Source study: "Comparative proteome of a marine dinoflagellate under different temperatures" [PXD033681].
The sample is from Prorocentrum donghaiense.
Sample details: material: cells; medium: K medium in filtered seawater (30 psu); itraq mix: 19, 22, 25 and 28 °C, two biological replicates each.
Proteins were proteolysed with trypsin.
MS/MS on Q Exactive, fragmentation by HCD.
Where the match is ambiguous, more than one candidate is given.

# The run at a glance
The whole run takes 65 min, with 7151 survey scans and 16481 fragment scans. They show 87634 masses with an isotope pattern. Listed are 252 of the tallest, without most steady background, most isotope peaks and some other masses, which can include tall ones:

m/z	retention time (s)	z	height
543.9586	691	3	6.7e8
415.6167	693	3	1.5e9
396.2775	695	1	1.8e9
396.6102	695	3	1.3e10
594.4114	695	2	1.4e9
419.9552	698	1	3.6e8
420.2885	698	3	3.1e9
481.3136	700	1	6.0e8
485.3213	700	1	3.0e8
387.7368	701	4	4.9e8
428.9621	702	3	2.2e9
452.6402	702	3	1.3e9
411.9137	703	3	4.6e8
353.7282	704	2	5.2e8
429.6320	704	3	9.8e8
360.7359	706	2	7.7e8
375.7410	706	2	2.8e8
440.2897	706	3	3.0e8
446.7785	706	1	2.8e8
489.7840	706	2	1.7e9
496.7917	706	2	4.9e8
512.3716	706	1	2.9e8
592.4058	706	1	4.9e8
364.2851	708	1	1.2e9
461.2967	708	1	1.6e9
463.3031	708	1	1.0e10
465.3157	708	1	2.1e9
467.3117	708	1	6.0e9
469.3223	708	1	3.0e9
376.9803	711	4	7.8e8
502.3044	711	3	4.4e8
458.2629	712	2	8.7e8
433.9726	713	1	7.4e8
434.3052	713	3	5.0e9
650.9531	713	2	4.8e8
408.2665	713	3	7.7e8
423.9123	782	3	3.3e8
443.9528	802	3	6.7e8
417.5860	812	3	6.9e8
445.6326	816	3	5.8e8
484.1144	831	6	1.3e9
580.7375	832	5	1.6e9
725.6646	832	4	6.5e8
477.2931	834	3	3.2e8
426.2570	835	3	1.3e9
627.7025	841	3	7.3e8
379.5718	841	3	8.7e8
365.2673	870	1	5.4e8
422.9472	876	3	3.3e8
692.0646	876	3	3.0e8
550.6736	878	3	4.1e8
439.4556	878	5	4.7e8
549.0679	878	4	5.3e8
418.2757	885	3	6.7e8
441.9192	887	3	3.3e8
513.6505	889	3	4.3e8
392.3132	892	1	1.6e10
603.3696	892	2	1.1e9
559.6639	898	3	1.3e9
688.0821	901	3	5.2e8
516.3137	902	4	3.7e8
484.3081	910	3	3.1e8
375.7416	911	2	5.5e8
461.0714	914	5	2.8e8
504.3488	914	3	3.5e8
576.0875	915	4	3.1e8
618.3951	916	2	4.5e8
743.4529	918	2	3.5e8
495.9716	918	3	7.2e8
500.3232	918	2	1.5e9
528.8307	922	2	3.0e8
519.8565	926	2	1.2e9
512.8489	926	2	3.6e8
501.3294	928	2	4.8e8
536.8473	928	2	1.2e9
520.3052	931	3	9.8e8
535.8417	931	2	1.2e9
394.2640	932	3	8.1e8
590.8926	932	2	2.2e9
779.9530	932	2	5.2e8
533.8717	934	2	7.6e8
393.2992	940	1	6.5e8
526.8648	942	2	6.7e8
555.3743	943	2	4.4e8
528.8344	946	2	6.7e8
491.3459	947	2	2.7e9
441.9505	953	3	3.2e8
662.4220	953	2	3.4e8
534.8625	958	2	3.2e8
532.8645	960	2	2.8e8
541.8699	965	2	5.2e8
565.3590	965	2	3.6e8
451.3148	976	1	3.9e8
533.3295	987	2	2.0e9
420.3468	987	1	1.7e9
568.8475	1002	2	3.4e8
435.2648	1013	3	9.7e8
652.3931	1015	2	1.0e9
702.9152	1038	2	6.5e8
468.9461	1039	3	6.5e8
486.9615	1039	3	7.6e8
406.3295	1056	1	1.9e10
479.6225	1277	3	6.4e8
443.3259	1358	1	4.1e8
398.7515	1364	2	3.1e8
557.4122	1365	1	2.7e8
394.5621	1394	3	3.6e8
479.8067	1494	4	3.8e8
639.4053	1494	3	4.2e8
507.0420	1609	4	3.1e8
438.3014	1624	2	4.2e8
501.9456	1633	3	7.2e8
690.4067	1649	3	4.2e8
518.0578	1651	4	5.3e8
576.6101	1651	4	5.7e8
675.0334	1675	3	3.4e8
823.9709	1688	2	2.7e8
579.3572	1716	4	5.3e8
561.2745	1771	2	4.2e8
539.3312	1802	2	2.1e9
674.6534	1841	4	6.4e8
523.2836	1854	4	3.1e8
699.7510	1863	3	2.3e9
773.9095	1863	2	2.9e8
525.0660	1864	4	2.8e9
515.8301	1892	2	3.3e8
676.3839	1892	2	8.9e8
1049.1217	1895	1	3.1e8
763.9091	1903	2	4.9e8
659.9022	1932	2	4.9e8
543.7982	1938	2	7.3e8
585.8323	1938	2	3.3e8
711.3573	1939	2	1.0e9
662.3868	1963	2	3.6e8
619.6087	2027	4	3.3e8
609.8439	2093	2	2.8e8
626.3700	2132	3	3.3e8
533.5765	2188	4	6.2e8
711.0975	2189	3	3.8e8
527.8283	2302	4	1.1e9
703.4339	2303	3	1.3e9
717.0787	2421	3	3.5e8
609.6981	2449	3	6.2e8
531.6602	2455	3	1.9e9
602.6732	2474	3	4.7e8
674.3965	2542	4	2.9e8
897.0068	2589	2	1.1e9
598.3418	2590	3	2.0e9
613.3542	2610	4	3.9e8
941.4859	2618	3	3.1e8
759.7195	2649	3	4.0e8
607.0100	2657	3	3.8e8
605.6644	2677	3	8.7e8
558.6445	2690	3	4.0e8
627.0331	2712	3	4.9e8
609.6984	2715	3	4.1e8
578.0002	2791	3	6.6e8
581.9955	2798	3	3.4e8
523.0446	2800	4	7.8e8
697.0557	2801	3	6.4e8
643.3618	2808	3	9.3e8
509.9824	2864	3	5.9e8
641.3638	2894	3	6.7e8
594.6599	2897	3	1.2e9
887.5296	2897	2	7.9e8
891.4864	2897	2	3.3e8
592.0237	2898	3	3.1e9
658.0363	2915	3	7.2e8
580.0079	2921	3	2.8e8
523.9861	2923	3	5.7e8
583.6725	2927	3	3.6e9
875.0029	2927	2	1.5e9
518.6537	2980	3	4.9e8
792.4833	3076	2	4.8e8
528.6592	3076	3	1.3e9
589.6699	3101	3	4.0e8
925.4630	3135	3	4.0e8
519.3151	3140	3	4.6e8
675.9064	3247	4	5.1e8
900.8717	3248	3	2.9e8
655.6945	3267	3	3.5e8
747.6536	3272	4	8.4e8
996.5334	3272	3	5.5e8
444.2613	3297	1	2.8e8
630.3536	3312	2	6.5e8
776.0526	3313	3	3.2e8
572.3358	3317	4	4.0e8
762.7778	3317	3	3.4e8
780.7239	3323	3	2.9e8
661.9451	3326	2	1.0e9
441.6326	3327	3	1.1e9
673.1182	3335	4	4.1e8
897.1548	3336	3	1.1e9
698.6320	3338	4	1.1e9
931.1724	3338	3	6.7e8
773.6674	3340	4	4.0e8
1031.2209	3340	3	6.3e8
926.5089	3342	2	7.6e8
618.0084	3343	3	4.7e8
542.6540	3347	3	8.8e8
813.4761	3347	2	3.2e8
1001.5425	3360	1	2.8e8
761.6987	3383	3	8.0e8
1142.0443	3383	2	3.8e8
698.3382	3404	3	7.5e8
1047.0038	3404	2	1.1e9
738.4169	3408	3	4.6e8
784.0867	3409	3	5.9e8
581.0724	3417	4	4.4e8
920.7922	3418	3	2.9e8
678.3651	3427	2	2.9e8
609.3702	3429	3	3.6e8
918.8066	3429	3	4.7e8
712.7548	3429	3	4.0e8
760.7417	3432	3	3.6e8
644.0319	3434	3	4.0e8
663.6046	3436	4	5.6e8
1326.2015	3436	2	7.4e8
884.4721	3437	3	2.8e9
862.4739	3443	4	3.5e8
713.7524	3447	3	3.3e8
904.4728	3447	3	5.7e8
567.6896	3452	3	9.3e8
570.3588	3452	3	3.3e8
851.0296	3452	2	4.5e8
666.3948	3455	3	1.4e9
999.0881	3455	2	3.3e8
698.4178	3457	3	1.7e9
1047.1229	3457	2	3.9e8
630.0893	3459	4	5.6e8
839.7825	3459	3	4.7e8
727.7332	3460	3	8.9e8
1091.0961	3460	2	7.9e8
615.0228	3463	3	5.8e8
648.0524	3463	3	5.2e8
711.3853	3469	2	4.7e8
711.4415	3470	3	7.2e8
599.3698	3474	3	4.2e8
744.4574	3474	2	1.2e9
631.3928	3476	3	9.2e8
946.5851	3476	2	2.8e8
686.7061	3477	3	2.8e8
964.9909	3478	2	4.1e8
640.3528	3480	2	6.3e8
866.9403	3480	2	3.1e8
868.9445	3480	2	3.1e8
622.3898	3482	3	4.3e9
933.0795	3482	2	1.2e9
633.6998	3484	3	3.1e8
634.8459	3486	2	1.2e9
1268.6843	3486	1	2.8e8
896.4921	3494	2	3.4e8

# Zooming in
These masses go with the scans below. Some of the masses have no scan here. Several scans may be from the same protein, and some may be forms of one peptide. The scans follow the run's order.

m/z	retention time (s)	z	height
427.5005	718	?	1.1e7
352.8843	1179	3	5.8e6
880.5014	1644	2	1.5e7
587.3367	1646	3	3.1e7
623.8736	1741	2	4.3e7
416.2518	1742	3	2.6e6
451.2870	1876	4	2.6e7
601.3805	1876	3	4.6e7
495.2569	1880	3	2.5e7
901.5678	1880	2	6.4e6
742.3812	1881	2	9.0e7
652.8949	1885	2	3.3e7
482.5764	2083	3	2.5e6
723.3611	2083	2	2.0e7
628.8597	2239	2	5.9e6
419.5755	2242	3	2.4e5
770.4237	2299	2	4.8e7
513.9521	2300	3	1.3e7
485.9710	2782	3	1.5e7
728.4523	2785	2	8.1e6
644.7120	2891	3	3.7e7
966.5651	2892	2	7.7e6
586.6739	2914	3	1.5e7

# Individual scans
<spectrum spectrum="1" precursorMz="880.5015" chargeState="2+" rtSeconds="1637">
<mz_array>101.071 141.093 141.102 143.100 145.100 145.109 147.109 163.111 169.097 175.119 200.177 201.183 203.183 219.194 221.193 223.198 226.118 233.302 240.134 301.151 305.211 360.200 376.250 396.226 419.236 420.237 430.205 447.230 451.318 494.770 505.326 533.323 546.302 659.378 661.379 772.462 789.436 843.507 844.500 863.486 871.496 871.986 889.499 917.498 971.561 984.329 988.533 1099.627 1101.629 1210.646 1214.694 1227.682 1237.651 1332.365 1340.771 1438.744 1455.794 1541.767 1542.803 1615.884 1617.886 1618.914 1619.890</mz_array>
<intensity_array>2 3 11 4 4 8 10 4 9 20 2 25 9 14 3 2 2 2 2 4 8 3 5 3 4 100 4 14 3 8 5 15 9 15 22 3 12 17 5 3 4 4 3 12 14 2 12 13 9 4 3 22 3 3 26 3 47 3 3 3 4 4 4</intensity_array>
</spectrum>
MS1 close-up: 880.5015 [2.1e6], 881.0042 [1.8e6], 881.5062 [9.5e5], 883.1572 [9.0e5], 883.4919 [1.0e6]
Fragment ions: 175.119 is y1, 360.200 is y3, 447.230 is y4, 546.302 is y5, 659.378 is y6, 772.462 is y7, 843.507 is y8, 971.561 is y9, 1099.627 is y10, 1227.682 is y11, 1340.771 is y12, 420.237 is b1, 533.323 is b2, 661.379 is b3, 789.436 is b4, 917.498 is b5, 988.533 is b6, 1101.629 is b7, 1214.694 is b8, 430.205 is y4-NH3, 1210.646 is y11-NH3, 505.326 is a2, 889.499 is a5, 871.496 is prec-H2O^2+, 871.986 is prec-NH3^2+, 101.071 is Q immonium, 305.211 is tag ion
Top candidate: (itraq8)-DIQQQAIIVSGQR
Chance of being right: 99%
Close rivals: none
Source protein: RNA helicase (PCOR1329_LOCUS67239, A0ABN9WKZ6, Prorocentrum cordatum)

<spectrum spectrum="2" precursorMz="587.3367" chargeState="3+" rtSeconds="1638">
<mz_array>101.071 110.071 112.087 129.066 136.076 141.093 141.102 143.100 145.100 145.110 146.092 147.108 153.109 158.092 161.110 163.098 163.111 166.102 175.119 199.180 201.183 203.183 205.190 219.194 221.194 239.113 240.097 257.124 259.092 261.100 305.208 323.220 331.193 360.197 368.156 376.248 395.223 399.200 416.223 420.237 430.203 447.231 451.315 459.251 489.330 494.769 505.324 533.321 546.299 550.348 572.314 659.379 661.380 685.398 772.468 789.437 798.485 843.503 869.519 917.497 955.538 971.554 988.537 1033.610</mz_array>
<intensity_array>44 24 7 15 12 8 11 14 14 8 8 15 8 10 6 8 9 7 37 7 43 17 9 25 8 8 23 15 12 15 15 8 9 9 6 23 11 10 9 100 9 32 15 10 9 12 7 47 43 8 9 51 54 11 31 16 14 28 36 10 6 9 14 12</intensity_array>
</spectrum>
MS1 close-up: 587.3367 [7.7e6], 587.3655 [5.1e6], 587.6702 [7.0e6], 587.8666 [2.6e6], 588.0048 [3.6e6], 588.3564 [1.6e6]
Same neutral mass as scan 1, in a different charge state and at about the same time. The peaks in common include that scan's y1, y3, y4, y5, y6, y7, y8 and y9.
Fragment ions: 175.119 is y1, 360.197 is y3, 447.231 is y4, 546.299 is y5, 659.379 is y6, 772.468 is y7, 843.503 is y8, 971.554 is y9, 420.237 is b1, 533.321 is b2, 661.380 is b3, 789.437 is b4, 917.497 is b5, 988.537 is b6, 158.092 is y1-NH3, 430.203 is y4-NH3, 505.324 is a2, 257.124 is internal QQ, 101.071 is Q immonium, 112.087 is R-NH3 immonium
Top candidate: (itraq8)-DIQQQAIIVSGQR
Chance of being right: 99%
Close rivals: none
Source protein: RNA helicase (PCOR1329_LOCUS67239, A0ABN9WKZ6, Prorocentrum cordatum)

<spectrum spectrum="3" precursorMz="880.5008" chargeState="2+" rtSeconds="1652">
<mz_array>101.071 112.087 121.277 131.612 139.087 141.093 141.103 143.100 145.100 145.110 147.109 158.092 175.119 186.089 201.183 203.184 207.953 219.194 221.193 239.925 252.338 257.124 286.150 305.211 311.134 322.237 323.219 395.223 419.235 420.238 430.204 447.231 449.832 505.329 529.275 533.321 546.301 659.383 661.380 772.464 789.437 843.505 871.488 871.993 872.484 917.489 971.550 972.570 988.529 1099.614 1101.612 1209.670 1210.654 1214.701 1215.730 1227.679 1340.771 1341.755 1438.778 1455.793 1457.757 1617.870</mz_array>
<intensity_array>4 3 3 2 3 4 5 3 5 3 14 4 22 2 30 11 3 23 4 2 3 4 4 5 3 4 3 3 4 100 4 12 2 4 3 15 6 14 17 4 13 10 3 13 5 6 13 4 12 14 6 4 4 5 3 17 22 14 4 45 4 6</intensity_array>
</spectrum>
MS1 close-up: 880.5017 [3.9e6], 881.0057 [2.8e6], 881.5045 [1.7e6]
The same neutral mass as scan 2, in a different charge state and at about the same time. Recurring here: scan 2's b6, y1, y4, y5, y6, y7, y8 and y9.
Fragment ions: 175.119 is y1, 447.231 is y4, 546.301 is y5, 659.383 is y6, 772.464 is y7, 843.505 is y8, 971.550 is y9, 1099.614 is y10, 1227.679 is y11, 1340.771 is y12, 420.238 is b1, 533.321 is b2, 661.380 is b3, 789.437 is b4, 917.489 is b5, 988.529 is b6, 1101.612 is b7, 1214.701 is b8, 158.092 is y1-NH3, 286.150 is y2-NH3, 430.204 is y4-NH3, 529.275 is y5-NH3, 1209.670 is y11-H2O, 1210.654 is y11-NH3, 505.329 is a2, 871.488 is prec-H2O^2+, 871.993 is prec-NH3^2+, 186.089 is internal GQ, 257.124 is internal QQ, 101.071 is Q immonium, 112.087 is R-NH3 immonium, 305.211 is tag ion
Top candidate: (itraq8)-DIQQQAIIVSGQR
Chance of being right: 99%
Close rivals: none
Source protein: RNA helicase (PCOR1329_LOCUS67239, A0ABN9WKZ6, Prorocentrum cordatum)

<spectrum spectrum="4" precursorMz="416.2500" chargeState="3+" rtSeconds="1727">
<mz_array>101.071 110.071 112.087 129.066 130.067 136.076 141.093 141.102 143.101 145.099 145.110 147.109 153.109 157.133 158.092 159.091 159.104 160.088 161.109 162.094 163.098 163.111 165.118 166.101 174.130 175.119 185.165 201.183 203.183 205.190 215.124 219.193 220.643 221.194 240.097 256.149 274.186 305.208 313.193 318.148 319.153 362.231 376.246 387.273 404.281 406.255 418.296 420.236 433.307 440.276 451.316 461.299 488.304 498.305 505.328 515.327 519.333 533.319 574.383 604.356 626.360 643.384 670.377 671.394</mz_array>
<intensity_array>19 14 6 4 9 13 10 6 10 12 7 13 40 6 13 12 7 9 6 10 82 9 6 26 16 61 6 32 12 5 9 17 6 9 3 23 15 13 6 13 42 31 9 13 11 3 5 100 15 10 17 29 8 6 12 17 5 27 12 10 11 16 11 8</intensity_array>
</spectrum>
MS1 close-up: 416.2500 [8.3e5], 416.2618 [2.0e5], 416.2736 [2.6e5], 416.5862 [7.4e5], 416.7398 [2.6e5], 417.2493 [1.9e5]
Fragment ions: 175.119 is y1, 274.186 is y2, 387.273 is y3, 515.327 is y4, 643.384 is y5, 420.236 is b1, 533.319 is b2, 604.356 is b3, 158.092 is y1-NH3, 498.305 is y4-NH3, 626.360 is y5-NH3, 505.328 is a2, 101.071 is Q immonium, 112.087 is R-NH3 immonium, 305.208 is tag ion
Top candidate: (itraq8)-DLAQQLVR
Chance of being right: 99%
Close rivals: none
Source protein: Arginine biosynthesis bifunctional protein ArgJ, mitochondrial (PCOR1329_LOCUS8792, A0ABN9Q8D0, Prorocentrum cordatum)

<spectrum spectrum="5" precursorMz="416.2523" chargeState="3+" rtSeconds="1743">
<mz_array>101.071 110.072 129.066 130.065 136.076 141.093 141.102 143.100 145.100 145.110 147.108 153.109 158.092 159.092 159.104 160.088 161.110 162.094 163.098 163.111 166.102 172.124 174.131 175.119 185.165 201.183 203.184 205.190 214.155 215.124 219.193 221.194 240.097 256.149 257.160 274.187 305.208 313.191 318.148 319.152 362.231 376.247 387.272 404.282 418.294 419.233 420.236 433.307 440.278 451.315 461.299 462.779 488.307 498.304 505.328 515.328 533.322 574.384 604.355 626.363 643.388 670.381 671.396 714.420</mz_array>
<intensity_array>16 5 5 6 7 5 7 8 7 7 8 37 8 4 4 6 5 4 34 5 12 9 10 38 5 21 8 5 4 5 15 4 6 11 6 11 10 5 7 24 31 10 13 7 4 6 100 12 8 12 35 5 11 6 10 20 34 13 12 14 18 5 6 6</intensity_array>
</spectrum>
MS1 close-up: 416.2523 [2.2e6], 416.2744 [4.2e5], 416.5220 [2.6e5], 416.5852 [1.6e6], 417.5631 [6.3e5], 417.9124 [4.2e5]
Same precursor as scan 4 and at about the same time. Recurring here: that scan's b1, b2, b3, y1, y2, y3, y4 and y5.
Fragment ions: 175.119 is y1, 274.187 is y2, 387.272 is y3, 515.328 is y4, 643.388 is y5, 714.420 is y6, 420.236 is b1, 533.322 is b2, 604.355 is b3, 158.092 is y1-NH3, 257.160 is y2-NH3, 498.304 is y4-NH3, 626.363 is y5-NH3, 505.328 is a2, 101.071 is Q immonium
Top candidate: (itraq8)-DLAQQLVR
Chance of being right: 99%
Close rivals: none
Source protein: Arginine biosynthesis bifunctional protein ArgJ, mitochondrial (PCOR1329_LOCUS8792, A0ABN9Q8D0, Prorocentrum cordatum)

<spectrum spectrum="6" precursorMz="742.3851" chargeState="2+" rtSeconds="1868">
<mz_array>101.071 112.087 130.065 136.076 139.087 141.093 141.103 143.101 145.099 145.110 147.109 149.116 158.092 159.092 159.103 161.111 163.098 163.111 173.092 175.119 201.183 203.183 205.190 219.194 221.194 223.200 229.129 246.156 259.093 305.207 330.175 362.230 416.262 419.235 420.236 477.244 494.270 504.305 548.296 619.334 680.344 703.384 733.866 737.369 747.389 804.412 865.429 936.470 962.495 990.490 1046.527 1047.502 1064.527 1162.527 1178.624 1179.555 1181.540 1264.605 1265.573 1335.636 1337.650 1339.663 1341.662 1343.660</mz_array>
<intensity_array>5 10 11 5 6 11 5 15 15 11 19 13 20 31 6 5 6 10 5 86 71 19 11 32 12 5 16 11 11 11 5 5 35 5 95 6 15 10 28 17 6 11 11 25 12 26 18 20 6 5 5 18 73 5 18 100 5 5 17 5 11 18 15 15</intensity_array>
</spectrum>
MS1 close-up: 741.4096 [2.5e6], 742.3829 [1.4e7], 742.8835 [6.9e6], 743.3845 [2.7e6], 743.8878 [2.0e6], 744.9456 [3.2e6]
Fragment ions: 175.119 is y1, 246.156 is y2, 494.270 is y4, 680.344 is y5, 737.369 is y6, 865.429 is y7, 936.470 is y8, 1064.527 is y9, 420.236 is b1, 548.296 is b2, 619.334 is b3, 747.389 is b4, 804.412 is b5, 990.490 is b6, 158.092 is y1-NH3, 229.129 is y2-NH3, 330.175 is y3-NH3, 477.244 is y4-NH3, 1046.527 is y9-H2O, 1047.502 is y9-NH3, 962.495 is a6, 733.866 is prec-NH3^2+, 173.092 is internal TA, 101.071 is Q immonium, 112.087 is R-NH3 immonium, 159.092 is W immonium
Top candidate: (itraq8)-DQAQGWFTAR
Chance of being right: 99%
Close rivals: none
Source protein: EF-hand domain-containing protein (PCOR1329_LOCUS14376, A0ABN9QUT7, Prorocentrum cordatum)

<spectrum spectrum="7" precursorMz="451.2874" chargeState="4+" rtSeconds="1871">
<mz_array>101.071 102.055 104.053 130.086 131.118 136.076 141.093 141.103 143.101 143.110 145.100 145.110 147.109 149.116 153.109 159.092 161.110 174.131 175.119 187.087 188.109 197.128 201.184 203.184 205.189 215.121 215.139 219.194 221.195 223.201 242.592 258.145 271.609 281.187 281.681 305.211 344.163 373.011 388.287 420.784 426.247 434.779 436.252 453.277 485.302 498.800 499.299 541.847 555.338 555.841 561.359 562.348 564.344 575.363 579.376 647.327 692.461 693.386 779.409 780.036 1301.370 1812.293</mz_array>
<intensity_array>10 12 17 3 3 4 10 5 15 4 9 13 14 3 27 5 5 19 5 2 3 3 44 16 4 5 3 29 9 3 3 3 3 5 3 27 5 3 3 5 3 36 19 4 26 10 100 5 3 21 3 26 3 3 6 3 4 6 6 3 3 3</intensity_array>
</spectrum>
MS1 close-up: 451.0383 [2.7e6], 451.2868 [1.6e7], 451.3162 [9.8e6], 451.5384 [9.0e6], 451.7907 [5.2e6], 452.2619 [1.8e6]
Fragment ions: 579.376 is y2, 692.461 is y3, 436.252 is b1, 434.779 is b2^2+, 499.299 is b3^2+, 555.841 is b4^2+, 562.348 is y2-NH3, 281.681 is y2-NH3^2+, 101.071 is Q immonium, 102.055 is E immonium, 104.053 is M immonium, 305.211 is tag ion
Top candidate: (itraq8)-MK(itraq8)EILQK(itraq8)
Chance of being right: 98%
Close rivals: none
Source protein: H(+)-transporting two-sector ATPase (PCOR1329_LOCUS3318, A0ABN9PMC0, Prorocentrum cordatum)

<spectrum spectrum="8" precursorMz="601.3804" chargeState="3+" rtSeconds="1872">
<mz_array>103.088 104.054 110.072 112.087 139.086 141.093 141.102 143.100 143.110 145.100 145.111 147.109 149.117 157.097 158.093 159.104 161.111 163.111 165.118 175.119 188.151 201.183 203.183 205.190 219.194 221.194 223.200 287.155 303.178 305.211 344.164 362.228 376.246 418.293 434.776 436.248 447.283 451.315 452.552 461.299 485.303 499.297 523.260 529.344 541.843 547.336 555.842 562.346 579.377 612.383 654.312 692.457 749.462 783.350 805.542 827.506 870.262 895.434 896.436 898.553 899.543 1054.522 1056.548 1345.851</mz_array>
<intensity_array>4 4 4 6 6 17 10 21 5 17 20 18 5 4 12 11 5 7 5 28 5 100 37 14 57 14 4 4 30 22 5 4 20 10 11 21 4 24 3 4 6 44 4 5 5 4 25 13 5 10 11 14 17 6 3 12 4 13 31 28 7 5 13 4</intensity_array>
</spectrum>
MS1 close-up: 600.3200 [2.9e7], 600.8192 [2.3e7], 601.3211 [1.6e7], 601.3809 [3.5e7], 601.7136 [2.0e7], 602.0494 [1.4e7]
The same neutral mass as scan 7, in a different charge state and at about the same time. Recurring here: that scan's b1, b2^2+, b3^2+, b4^2+, y2 and y3.
Fragment ions: 451.315 is y1, 579.377 is y2, 692.457 is y3, 805.542 is y4, 436.248 is b1, 434.776 is b2^2+, 499.297 is b3^2+, 555.842 is b4^2+, 612.383 is b5^2+, 562.346 is y2-NH3, 547.336 is b4-NH3^2+, 104.054 is M immonium, 305.211 is tag ion
Top candidate: (itraq8)-MK(itraq8)EILQK(itraq8)
Chance of being right: 99%
Close rivals: none
Source protein: H(+)-transporting two-sector ATPase (PCOR1329_LOCUS3318, A0ABN9PMC0, Prorocentrum cordatum)

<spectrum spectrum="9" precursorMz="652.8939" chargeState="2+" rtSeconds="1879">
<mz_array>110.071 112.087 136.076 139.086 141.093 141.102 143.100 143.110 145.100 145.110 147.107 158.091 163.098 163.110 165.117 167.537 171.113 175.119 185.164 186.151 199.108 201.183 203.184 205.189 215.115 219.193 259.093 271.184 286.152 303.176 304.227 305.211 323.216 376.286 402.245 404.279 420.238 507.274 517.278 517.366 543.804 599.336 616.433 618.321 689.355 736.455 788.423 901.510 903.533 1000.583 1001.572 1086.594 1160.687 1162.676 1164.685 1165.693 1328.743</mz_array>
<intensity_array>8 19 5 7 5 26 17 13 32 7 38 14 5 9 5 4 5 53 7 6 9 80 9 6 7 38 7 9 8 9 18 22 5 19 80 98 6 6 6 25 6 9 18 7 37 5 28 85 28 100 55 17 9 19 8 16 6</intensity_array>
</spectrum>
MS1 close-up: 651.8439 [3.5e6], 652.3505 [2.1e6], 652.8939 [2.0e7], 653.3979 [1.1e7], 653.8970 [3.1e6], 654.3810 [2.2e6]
Fragment ions: 175.119 is y1, 303.176 is y3, 402.245 is y4, 517.278 is y5, 618.321 is y6, 689.355 is y7, 788.423 is y8, 901.510 is y9, 404.279 is b1, 517.366 is b2, 616.433 is b3, 903.533 is b6, 158.091 is y1-NH3, 215.115 is y2-NH3, 286.152 is y3-NH3, 376.286 is a1, 171.113 is internal VA, 112.087 is R-NH3 immonium, 305.211 is tag ion
Top candidate: (itraq8)-VLVATDVAGR
Chance of being right: 99%
Close rivals: none
Source protein: RNA helicase (PCOR1329_LOCUS23537, A0ABN9RTA6, Prorocentrum cordatum)

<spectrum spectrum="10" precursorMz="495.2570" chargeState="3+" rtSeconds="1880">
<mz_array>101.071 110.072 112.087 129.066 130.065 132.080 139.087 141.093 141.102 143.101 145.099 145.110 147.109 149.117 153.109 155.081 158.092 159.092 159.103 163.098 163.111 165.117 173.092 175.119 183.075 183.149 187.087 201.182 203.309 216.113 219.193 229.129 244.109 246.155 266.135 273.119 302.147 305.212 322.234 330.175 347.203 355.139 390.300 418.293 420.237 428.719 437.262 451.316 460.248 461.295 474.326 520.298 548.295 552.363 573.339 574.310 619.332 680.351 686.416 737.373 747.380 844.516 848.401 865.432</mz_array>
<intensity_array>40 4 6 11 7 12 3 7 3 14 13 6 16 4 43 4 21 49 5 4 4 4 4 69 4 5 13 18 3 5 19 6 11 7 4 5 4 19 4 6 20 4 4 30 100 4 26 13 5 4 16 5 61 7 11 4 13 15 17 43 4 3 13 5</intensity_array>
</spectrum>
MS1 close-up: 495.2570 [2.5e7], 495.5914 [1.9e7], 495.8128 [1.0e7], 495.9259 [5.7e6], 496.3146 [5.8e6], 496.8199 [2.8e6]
Same neutral mass as scan 6, at another charge and at about the same time. Shared peaks include that scan's b2, b3, b4, y1, y2, y5, y6 and y7.
Fragment ions: 175.119 is y1, 246.155 is y2, 347.203 is y3, 680.351 is y5, 737.373 is y6, 865.432 is y7, 420.237 is b1, 548.295 is b2, 619.332 is b3, 747.380 is b4, 158.092 is y1-NH3, 229.129 is y2-NH3, 330.175 is y3-NH3, 848.401 is y7-NH3, 520.298 is a2, 155.081 is internal TA-H2O, 173.092 is internal TA, 216.113 is internal GW-CO, 244.109 is internal GW, 101.071 is Q immonium, 112.087 is R-NH3 immonium, 159.092 is W immonium, 305.212 is tag ion
Top candidate: (itraq8)-DQAQGWFTAR
Chance of being right: 99%
Close rivals: none
Source protein: EF-hand domain-containing protein (PCOR1329_LOCUS14376, A0ABN9QUT7, Prorocentrum cordatum)

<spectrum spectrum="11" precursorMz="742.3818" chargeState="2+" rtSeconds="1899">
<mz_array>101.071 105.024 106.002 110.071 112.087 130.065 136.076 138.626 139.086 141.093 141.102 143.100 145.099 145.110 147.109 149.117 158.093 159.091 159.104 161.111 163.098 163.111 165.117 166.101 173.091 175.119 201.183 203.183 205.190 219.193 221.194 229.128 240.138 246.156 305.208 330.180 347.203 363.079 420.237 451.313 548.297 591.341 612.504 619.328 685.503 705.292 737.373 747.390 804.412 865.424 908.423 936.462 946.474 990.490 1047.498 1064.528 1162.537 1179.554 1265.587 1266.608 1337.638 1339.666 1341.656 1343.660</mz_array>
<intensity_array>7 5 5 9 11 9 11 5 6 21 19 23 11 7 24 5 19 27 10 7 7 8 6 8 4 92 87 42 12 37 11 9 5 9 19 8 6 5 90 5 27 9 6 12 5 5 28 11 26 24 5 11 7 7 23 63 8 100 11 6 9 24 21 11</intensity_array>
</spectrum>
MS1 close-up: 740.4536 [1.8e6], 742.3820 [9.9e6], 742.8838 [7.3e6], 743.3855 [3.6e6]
The same neutral mass as scan 10, at another charge and at about the same time. Shared peaks include that scan's b2, b3, b4, y1, y2, y3, y6 and y7.
Fragment ions: 175.119 is y1, 246.156 is y2, 347.203 is y3, 737.373 is y6, 865.424 is y7, 936.462 is y8, 1064.528 is y9, 420.237 is b1, 548.297 is b2, 619.328 is b3, 747.390 is b4, 804.412 is b5, 990.490 is b6, 158.093 is y1-NH3, 229.128 is y2-NH3, 330.180 is y3-NH3, 1047.498 is y9-NH3, 591.341 is a3, 173.091 is internal TA, 101.071 is Q immonium, 112.087 is R-NH3 immonium, 159.091 is W immonium
Top candidate: (itraq8)-DQAQGWFTAR
Chance of being right: 99%
Close rivals: none
Source protein: EF-hand domain-containing protein (PCOR1329_LOCUS14376, A0ABN9QUT7, Prorocentrum cordatum)

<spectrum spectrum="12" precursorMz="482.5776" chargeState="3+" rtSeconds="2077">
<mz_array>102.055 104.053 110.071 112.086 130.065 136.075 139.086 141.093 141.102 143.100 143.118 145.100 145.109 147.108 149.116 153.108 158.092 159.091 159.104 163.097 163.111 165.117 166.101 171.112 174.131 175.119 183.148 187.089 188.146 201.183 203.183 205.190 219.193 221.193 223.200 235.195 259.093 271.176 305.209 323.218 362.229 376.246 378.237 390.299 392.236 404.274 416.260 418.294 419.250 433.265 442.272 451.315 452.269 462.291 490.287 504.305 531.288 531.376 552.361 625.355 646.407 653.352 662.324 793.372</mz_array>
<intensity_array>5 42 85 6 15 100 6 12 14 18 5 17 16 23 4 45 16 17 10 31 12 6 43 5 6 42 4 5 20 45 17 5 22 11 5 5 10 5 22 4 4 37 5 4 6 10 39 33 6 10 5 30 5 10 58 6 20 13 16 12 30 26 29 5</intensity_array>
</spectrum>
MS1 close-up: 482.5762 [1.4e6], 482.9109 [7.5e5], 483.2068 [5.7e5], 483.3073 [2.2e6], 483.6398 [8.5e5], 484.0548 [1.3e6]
Fragment ions: 175.119 is y1, 416.260 is y4, 531.288 is y5, 662.324 is y6, 793.372 is y7, 376.246 is b1, 490.287 is b2, 653.352 is b3, 158.092 is y1-NH3, 271.176 is y2-NH3, 462.291 is a2, 625.355 is a3, 104.053 is M immonium, 112.086 is R-NH3 immonium, 136.075 is Y immonium, 305.209 is tag ion
Top candidate: (itraq8)-ANYMMDAGLR
Chance of being right: 99%
Close rivals: none
Source protein: Uncharacterized protein (PCOR1329_LOCUS73896, A0ABN9XB44, Prorocentrum cordatum)

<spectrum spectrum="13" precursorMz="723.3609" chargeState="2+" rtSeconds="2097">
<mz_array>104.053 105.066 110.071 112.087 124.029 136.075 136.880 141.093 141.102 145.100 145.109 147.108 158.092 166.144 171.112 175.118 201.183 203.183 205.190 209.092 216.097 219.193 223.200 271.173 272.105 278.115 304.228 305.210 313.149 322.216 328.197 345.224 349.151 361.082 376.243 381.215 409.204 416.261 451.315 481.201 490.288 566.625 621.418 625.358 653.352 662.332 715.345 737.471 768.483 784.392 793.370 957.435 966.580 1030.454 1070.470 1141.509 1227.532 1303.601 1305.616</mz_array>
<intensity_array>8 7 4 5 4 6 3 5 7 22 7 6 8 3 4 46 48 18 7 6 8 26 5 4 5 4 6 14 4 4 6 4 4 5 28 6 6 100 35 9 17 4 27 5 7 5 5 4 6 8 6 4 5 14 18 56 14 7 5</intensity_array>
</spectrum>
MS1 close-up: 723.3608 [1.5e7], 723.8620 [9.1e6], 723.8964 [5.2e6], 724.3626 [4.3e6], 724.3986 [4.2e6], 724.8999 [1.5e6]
Same neutral mass as scan 12, at another charge and at about the same time. Shared peaks include that scan's b1, b2, b3, y1, y4, y6 and y7.
Fragment ions: 175.118 is y1, 345.224 is y3, 416.261 is y4, 662.332 is y6, 793.370 is y7, 1070.470 is y9, 376.243 is b1, 490.288 is b2, 653.352 is b3, 784.392 is b4, 1030.454 is b6, 158.092 is y1-NH3, 271.173 is y2-NH3, 328.197 is y3-NH3, 1141.509 is b8-NH3, 625.358 is a3, 171.112 is internal GL, 104.053 is M immonium, 112.087 is R-NH3 immonium, 136.075 is Y immonium, 305.210 is tag ion
Top candidate: (itraq8)-ANYMMDAGLR
Chance of being right: 99%
Close rivals: none
Source protein: Uncharacterized protein (PCOR1329_LOCUS73896, A0ABN9XB44, Prorocentrum cordatum)

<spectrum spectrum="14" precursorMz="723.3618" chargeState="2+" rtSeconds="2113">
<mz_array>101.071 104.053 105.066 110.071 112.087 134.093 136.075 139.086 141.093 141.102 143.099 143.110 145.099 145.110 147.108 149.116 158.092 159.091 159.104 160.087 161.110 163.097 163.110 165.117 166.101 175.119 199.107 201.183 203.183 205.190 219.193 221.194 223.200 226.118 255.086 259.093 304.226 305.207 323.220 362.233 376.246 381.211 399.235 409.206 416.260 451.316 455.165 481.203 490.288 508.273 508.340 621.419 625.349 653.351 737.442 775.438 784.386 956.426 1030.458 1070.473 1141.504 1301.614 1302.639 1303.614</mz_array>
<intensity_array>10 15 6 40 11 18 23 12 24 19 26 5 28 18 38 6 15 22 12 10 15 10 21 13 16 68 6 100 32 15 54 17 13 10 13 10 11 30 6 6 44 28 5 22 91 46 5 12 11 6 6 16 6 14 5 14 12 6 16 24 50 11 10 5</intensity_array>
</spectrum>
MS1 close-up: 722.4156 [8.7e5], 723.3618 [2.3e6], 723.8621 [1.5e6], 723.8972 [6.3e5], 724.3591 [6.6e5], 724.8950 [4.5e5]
Same precursor as scan 13 and at about the same time. Recurring here: scan 13's b1, b2, b3, b4, b6, y1, y4 and y9.
Fragment ions: 175.119 is y1, 416.260 is y4, 956.426 is y8, 1070.473 is y9, 376.246 is b1, 490.288 is b2, 653.351 is b3, 784.386 is b4, 1030.458 is b6, 158.092 is y1-NH3, 399.235 is y4-NH3, 1141.504 is b8-NH3, 625.349 is a3, 104.053 is M immonium, 112.087 is R-NH3 immonium, 136.075 is Y immonium
Top candidate: (itraq8)-ANYMMDAGLR
Chance of being right: 99%
Close rivals: none
Source protein: Uncharacterized protein (PCOR1329_LOCUS73896, A0ABN9XB44, Prorocentrum cordatum)

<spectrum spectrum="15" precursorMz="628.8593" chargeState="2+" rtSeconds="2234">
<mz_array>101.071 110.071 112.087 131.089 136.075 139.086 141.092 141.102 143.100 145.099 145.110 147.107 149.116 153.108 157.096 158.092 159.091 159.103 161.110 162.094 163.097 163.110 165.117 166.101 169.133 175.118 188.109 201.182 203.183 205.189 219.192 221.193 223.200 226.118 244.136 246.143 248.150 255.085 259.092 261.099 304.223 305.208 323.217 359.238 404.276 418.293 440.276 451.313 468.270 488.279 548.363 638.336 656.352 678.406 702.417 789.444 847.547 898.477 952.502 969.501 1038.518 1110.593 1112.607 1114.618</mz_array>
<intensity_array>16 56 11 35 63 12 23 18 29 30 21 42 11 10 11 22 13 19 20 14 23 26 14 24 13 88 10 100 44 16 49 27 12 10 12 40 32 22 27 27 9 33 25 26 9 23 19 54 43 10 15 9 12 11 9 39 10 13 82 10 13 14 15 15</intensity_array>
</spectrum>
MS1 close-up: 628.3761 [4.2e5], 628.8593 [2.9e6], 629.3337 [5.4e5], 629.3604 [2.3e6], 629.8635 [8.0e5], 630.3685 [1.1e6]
Fragment ions: 175.118 is y1, 359.238 is y3, 488.279 is y4, 702.417 is y6, 789.444 is y7, 468.270 is b1, 656.352 is b3, 898.477 is b5, 969.501 is b6, 158.092 is y1-NH3, 638.336 is b3-H2O, 440.276 is a1, 112.087 is R-NH3 immonium, 136.075 is Y immonium, 305.208 is tag ion
Top candidate: (itraq8)-YSTLEALR
Chance of being right: 99%
Close rivals: none
Source protein: Uncharacterized protein (PCOR1329_LOCUS19770, A0ABN9RG09, Prorocentrum cordatum)

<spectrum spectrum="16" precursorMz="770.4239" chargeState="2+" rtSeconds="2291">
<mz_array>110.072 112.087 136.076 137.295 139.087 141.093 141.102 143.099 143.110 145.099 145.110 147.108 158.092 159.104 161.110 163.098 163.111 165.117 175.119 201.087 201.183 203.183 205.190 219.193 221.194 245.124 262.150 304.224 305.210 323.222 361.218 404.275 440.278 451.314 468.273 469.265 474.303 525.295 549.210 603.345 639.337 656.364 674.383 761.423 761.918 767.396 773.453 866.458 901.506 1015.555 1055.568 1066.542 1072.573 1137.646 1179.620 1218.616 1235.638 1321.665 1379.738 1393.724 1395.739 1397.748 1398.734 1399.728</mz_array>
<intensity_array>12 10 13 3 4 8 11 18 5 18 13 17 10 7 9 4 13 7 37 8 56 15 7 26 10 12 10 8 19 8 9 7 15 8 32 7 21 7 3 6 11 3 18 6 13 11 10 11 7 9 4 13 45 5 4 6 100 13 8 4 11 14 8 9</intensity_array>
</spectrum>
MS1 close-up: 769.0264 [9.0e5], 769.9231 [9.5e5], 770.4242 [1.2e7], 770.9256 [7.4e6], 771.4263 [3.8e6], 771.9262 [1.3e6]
Fragment ions: 175.119 is y1, 262.150 is y2, 361.218 is y3, 474.303 is y4, 603.345 is y5, 674.383 is y6, 773.453 is y7, 901.506 is y8, 1015.555 is y9, 1072.573 is y10, 468.273 is b1, 525.295 is b2, 639.337 is b3, 767.396 is b4, 866.458 is b5, 1066.542 is b7, 1179.620 is b8, 158.092 is y1-NH3, 245.124 is y2-NH3, 656.364 is y6-H2O, 440.278 is a1, 761.423 is prec-H2O^2+, 761.918 is prec-NH3^2+, 112.087 is R-NH3 immonium, 136.076 is Y immonium, 305.210 is tag ion
Top candidate: (itraq8)-YGNQVAELVSR
Chance of being right: 99%
Close rivals: none
Source protein: ABC transporter domain-containing protein (PCOR1329_LOCUS52772, A0ABN9UY55, Prorocentrum cordatum)

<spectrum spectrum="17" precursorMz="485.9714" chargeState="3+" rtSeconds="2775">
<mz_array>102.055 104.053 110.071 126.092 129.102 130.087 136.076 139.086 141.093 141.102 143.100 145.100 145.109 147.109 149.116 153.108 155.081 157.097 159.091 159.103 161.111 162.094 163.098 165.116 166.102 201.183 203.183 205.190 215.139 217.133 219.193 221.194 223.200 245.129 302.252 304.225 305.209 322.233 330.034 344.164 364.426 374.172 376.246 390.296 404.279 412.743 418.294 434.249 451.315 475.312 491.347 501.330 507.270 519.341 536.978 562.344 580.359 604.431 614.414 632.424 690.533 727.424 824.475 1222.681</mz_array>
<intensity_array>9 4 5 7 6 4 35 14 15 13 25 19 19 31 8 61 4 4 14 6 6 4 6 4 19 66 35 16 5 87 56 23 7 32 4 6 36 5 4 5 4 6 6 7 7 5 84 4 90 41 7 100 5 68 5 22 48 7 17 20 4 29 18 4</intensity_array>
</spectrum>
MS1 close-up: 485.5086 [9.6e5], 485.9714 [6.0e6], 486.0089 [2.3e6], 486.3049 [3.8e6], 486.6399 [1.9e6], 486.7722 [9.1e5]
Fragment ions: 451.315 is y1, 580.359 is y2, 727.424 is y3, 824.475 is y4, 412.743 is y4^2+, 418.294 is b1, 519.341 is b2, 632.424 is b3, 562.344 is y2-H2O, 501.330 is b2-H2O, 614.414 is b3-H2O, 390.296 is a1, 491.347 is a2, 604.431 is a3, 102.055 is E immonium, 305.209 is tag ion
Top candidate: (itraq8)-LTIPFEK(itraq8)
Chance of being right: 99%
Close rivals: none
Source protein: DEAD box protein 1 (PCOR1329_LOCUS17043, A0ABN9R976, Prorocentrum cordatum)

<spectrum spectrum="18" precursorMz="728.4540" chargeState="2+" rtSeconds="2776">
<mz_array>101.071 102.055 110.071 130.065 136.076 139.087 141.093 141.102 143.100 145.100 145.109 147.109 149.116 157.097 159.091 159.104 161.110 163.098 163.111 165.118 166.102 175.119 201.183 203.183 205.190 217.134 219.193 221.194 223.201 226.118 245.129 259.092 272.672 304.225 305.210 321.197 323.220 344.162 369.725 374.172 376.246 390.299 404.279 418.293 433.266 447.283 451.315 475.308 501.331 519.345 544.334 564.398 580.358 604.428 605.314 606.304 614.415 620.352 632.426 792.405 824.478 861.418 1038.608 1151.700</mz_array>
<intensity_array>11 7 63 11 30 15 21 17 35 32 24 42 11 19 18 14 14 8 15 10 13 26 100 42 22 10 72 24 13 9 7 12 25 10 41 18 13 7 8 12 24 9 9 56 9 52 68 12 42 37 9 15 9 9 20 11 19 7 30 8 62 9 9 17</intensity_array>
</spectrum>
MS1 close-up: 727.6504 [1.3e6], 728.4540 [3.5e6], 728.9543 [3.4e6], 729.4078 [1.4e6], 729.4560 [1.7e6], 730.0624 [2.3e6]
Same neutral mass as scan 17, in a different charge state and at about the same time. Shared peaks include scan 17's b1, b2, b3, y1, y2 and y4.
Fragment ions: 451.315 is y1, 580.358 is y2, 824.478 is y4, 1038.608 is y6, 418.293 is b1, 519.345 is b2, 632.426 is b3, 501.331 is b2-H2O, 614.415 is b3-H2O, 390.299 is a1, 604.428 is a3, 374.172 is internal PFE, 102.055 is E immonium, 305.210 is tag ion
Top candidate: (itraq8)-LTIPFEK(itraq8)
Chance of being right: 90%
Close rivals: none
Source protein: DEAD box protein 1 (PCOR1329_LOCUS17043, A0ABN9R976, Prorocentrum cordatum)

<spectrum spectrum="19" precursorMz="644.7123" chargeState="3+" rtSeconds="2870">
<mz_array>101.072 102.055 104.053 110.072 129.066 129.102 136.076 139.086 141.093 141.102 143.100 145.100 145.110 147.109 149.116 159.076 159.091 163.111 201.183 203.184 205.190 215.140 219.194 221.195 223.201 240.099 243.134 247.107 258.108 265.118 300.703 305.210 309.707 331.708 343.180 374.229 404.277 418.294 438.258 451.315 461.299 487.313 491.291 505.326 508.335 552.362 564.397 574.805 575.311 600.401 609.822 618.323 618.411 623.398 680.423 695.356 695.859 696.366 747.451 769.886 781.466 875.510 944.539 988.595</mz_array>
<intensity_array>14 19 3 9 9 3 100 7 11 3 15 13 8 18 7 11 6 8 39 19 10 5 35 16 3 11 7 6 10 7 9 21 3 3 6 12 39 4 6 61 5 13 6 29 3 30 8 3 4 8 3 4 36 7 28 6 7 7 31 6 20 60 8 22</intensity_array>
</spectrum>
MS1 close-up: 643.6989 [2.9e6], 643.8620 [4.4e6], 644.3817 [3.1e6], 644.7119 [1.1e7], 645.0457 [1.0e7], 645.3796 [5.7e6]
Fragment ions: 451.315 is y1, 552.362 is y2, 781.466 is y5, 944.539 is y6, 404.277 is b1, 505.326 is b2, 618.411 is b3, 747.451 is b4, 875.510 is b5, 988.595 is b6, 487.313 is b2-H2O, 600.401 is b3-H2O, 129.066 is internal AG, 159.076 is internal GT, 215.140 is internal TL, 240.099 is internal EQ-H2O, 243.134 is internal LE, 258.108 is internal EQ, 101.072 is Q immonium, 102.055 is E immonium, 136.076 is Y immonium, 305.210 is tag ion
Top candidate: (itraq8)-VTLEQLYAGTTK(itraq8)
Chance of being right: 99%
Close rivals: none
Source protein: J domain-containing protein (PCOR1329_LOCUS73020, A0ABN9X381, Prorocentrum cordatum)

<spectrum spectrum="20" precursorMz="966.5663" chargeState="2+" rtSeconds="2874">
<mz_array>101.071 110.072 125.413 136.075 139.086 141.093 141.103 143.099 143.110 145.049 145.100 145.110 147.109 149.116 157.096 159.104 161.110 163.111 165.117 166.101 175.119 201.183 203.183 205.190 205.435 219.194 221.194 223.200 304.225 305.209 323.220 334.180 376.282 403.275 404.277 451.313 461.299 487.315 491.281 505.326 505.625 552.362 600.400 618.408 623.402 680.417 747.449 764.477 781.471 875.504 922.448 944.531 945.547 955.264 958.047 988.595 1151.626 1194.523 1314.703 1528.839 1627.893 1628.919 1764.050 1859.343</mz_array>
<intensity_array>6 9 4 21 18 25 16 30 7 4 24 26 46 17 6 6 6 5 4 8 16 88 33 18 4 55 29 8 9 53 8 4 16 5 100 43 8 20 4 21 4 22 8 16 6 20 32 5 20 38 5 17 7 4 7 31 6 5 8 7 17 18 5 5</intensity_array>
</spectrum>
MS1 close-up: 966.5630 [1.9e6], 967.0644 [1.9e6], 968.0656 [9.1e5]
The same neutral mass as scan 19, at another charge and at about the same time. Shared peaks include scan 19's b3, b4, b5, b6, y1, y2, y5 and y6.
Fragment ions: 451.313 is y1, 552.362 is y2, 781.471 is y5, 944.531 is y6, 1314.703 is y9, 1528.839 is y11, 404.277 is b1, 505.326 is b2, 618.408 is b3, 747.449 is b4, 875.504 is b5, 988.595 is b6, 487.315 is b2-H2O, 600.400 is b3-H2O, 376.282 is a1, 958.047 is prec-NH3^2+, 101.071 is Q immonium, 136.075 is Y immonium, 305.209 is tag ion
Top candidate: (itraq8)-VTLEQLYAGTTK(itraq8)
Chance of being right: 99%
Close rivals: none
Source protein: J domain-containing protein (PCOR1329_LOCUS73020, A0ABN9X381, Prorocentrum cordatum)

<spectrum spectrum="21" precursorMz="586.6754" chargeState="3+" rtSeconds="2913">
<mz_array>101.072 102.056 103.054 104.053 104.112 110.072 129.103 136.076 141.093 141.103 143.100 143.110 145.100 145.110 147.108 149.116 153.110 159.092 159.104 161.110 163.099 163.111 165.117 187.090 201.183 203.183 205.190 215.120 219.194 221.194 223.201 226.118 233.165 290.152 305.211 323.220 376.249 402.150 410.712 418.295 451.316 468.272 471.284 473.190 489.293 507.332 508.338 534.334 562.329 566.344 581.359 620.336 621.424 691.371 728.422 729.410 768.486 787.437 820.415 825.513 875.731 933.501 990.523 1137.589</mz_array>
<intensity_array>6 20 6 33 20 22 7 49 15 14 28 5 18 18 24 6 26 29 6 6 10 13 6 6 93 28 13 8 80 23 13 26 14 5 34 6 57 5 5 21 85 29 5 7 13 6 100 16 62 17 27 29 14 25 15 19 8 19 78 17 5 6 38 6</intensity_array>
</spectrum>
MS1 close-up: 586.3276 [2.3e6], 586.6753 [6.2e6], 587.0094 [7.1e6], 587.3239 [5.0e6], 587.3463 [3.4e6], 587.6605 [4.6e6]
Fragment ions: 451.316 is y1, 508.338 is y2, 621.424 is y3, 768.486 is y4, 825.513 is y5, 489.293 is b2, 620.336 is b3, 691.371 is b4, 820.415 is b5, 933.501 is b6, 990.523 is b7, 1137.589 is b8, 471.284 is b2-H2O, 102.056 is E immonium, 104.053 is M immonium, 305.211 is tag ion
Top candidate: (itraq8)-PSMAEIGFIGK(itraq8)
Chance of being right: 99%
Close rivals: none
Source protein: Flavodoxin-like domain-containing protein (PCOR1329_LOCUS27007, A0ABN9S7V0, Prorocentrum cordatum)

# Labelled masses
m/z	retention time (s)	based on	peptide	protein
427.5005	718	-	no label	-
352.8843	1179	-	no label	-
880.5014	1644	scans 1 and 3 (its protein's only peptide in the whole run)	(itraq8)-DIQQQAIIVSGQR	RNA helicase (A0ABN9WKZ6) (rests on one peptide)
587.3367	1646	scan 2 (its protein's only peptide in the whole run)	(itraq8)-DIQQQAIIVSGQR	RNA helicase (A0ABN9WKZ6) (rests on one peptide)
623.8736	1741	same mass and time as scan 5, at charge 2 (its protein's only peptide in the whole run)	(itraq8)-DLAQQLVR	Arginine biosynthesis bifunctional protein ArgJ, mitochondrial (A0ABN9Q8D0) (rests on one peptide)
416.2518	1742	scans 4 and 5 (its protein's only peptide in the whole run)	(itraq8)-DLAQQLVR	Arginine biosynthesis bifunctional protein ArgJ, mitochondrial (A0ABN9Q8D0) (rests on one peptide)
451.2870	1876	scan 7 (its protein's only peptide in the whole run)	(itraq8)-MK(itraq8)EILQK(itraq8)	H(+)-transporting two-sector ATPase (A0ABN9PMC0) (rests on one peptide)
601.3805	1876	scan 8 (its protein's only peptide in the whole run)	(itraq8)-MK(itraq8)EILQK(itraq8)	H(+)-transporting two-sector ATPase (A0ABN9PMC0) (rests on one peptide)
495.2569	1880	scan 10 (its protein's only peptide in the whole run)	(itraq8)-DQAQGWFTAR	EF-hand domain-containing protein (A0ABN9QUT7) (rests on one peptide)
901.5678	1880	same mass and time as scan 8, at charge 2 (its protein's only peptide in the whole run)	(itraq8)-MK(itraq8)EILQK(itraq8)	H(+)-transporting two-sector ATPase (A0ABN9PMC0) (rests on one peptide)
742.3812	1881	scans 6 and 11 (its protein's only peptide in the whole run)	(itraq8)-DQAQGWFTAR	EF-hand domain-containing protein (A0ABN9QUT7) (rests on one peptide)
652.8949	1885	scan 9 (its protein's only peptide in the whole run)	(itraq8)-VLVATDVAGR	RNA helicase (A0ABN9RTA6) (rests on one peptide)
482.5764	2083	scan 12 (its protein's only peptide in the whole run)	(itraq8)-ANYMMDAGLR	Uncharacterized protein (A0ABN9XB44) (rests on one peptide)
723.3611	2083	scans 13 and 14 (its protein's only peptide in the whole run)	(itraq8)-ANYMMDAGLR	Uncharacterized protein (A0ABN9XB44) (rests on one peptide)
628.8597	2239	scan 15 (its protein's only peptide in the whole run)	(itraq8)-YSTLEALR	Uncharacterized protein (A0ABN9RG09) (rests on one peptide)
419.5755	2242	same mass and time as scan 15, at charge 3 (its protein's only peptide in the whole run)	(itraq8)-YSTLEALR	Uncharacterized protein (A0ABN9RG09) (rests on one peptide)
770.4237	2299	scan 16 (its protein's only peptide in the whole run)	(itraq8)-YGNQVAELVSR	ABC transporter domain-containing protein (A0ABN9UY55) (rests on one peptide)
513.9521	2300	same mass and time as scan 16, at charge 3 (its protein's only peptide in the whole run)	(itraq8)-YGNQVAELVSR	ABC transporter domain-containing protein (A0ABN9UY55) (rests on one peptide)
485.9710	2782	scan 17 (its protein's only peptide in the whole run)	(itraq8)-LTIPFEK(itraq8)	DEAD box protein 1 (A0ABN9R976) (rests on one peptide)
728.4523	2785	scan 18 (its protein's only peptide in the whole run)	(itraq8)-LTIPFEK(itraq8)	DEAD box protein 1 (A0ABN9R976) (rests on one peptide)
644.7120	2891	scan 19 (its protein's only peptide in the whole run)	(itraq8)-VTLEQLYAGTTK(itraq8)	J domain-containing protein (A0ABN9X381) (rests on one peptide)
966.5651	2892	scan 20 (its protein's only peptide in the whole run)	(itraq8)-VTLEQLYAGTTK(itraq8)	J domain-containing protein (A0ABN9X381) (rests on one peptide)
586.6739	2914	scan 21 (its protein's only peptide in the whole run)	(itraq8)-PSMAEIGFIGK(itraq8)	Flavodoxin-like domain-containing protein (A0ABN9S7V0) (rests on one peptide)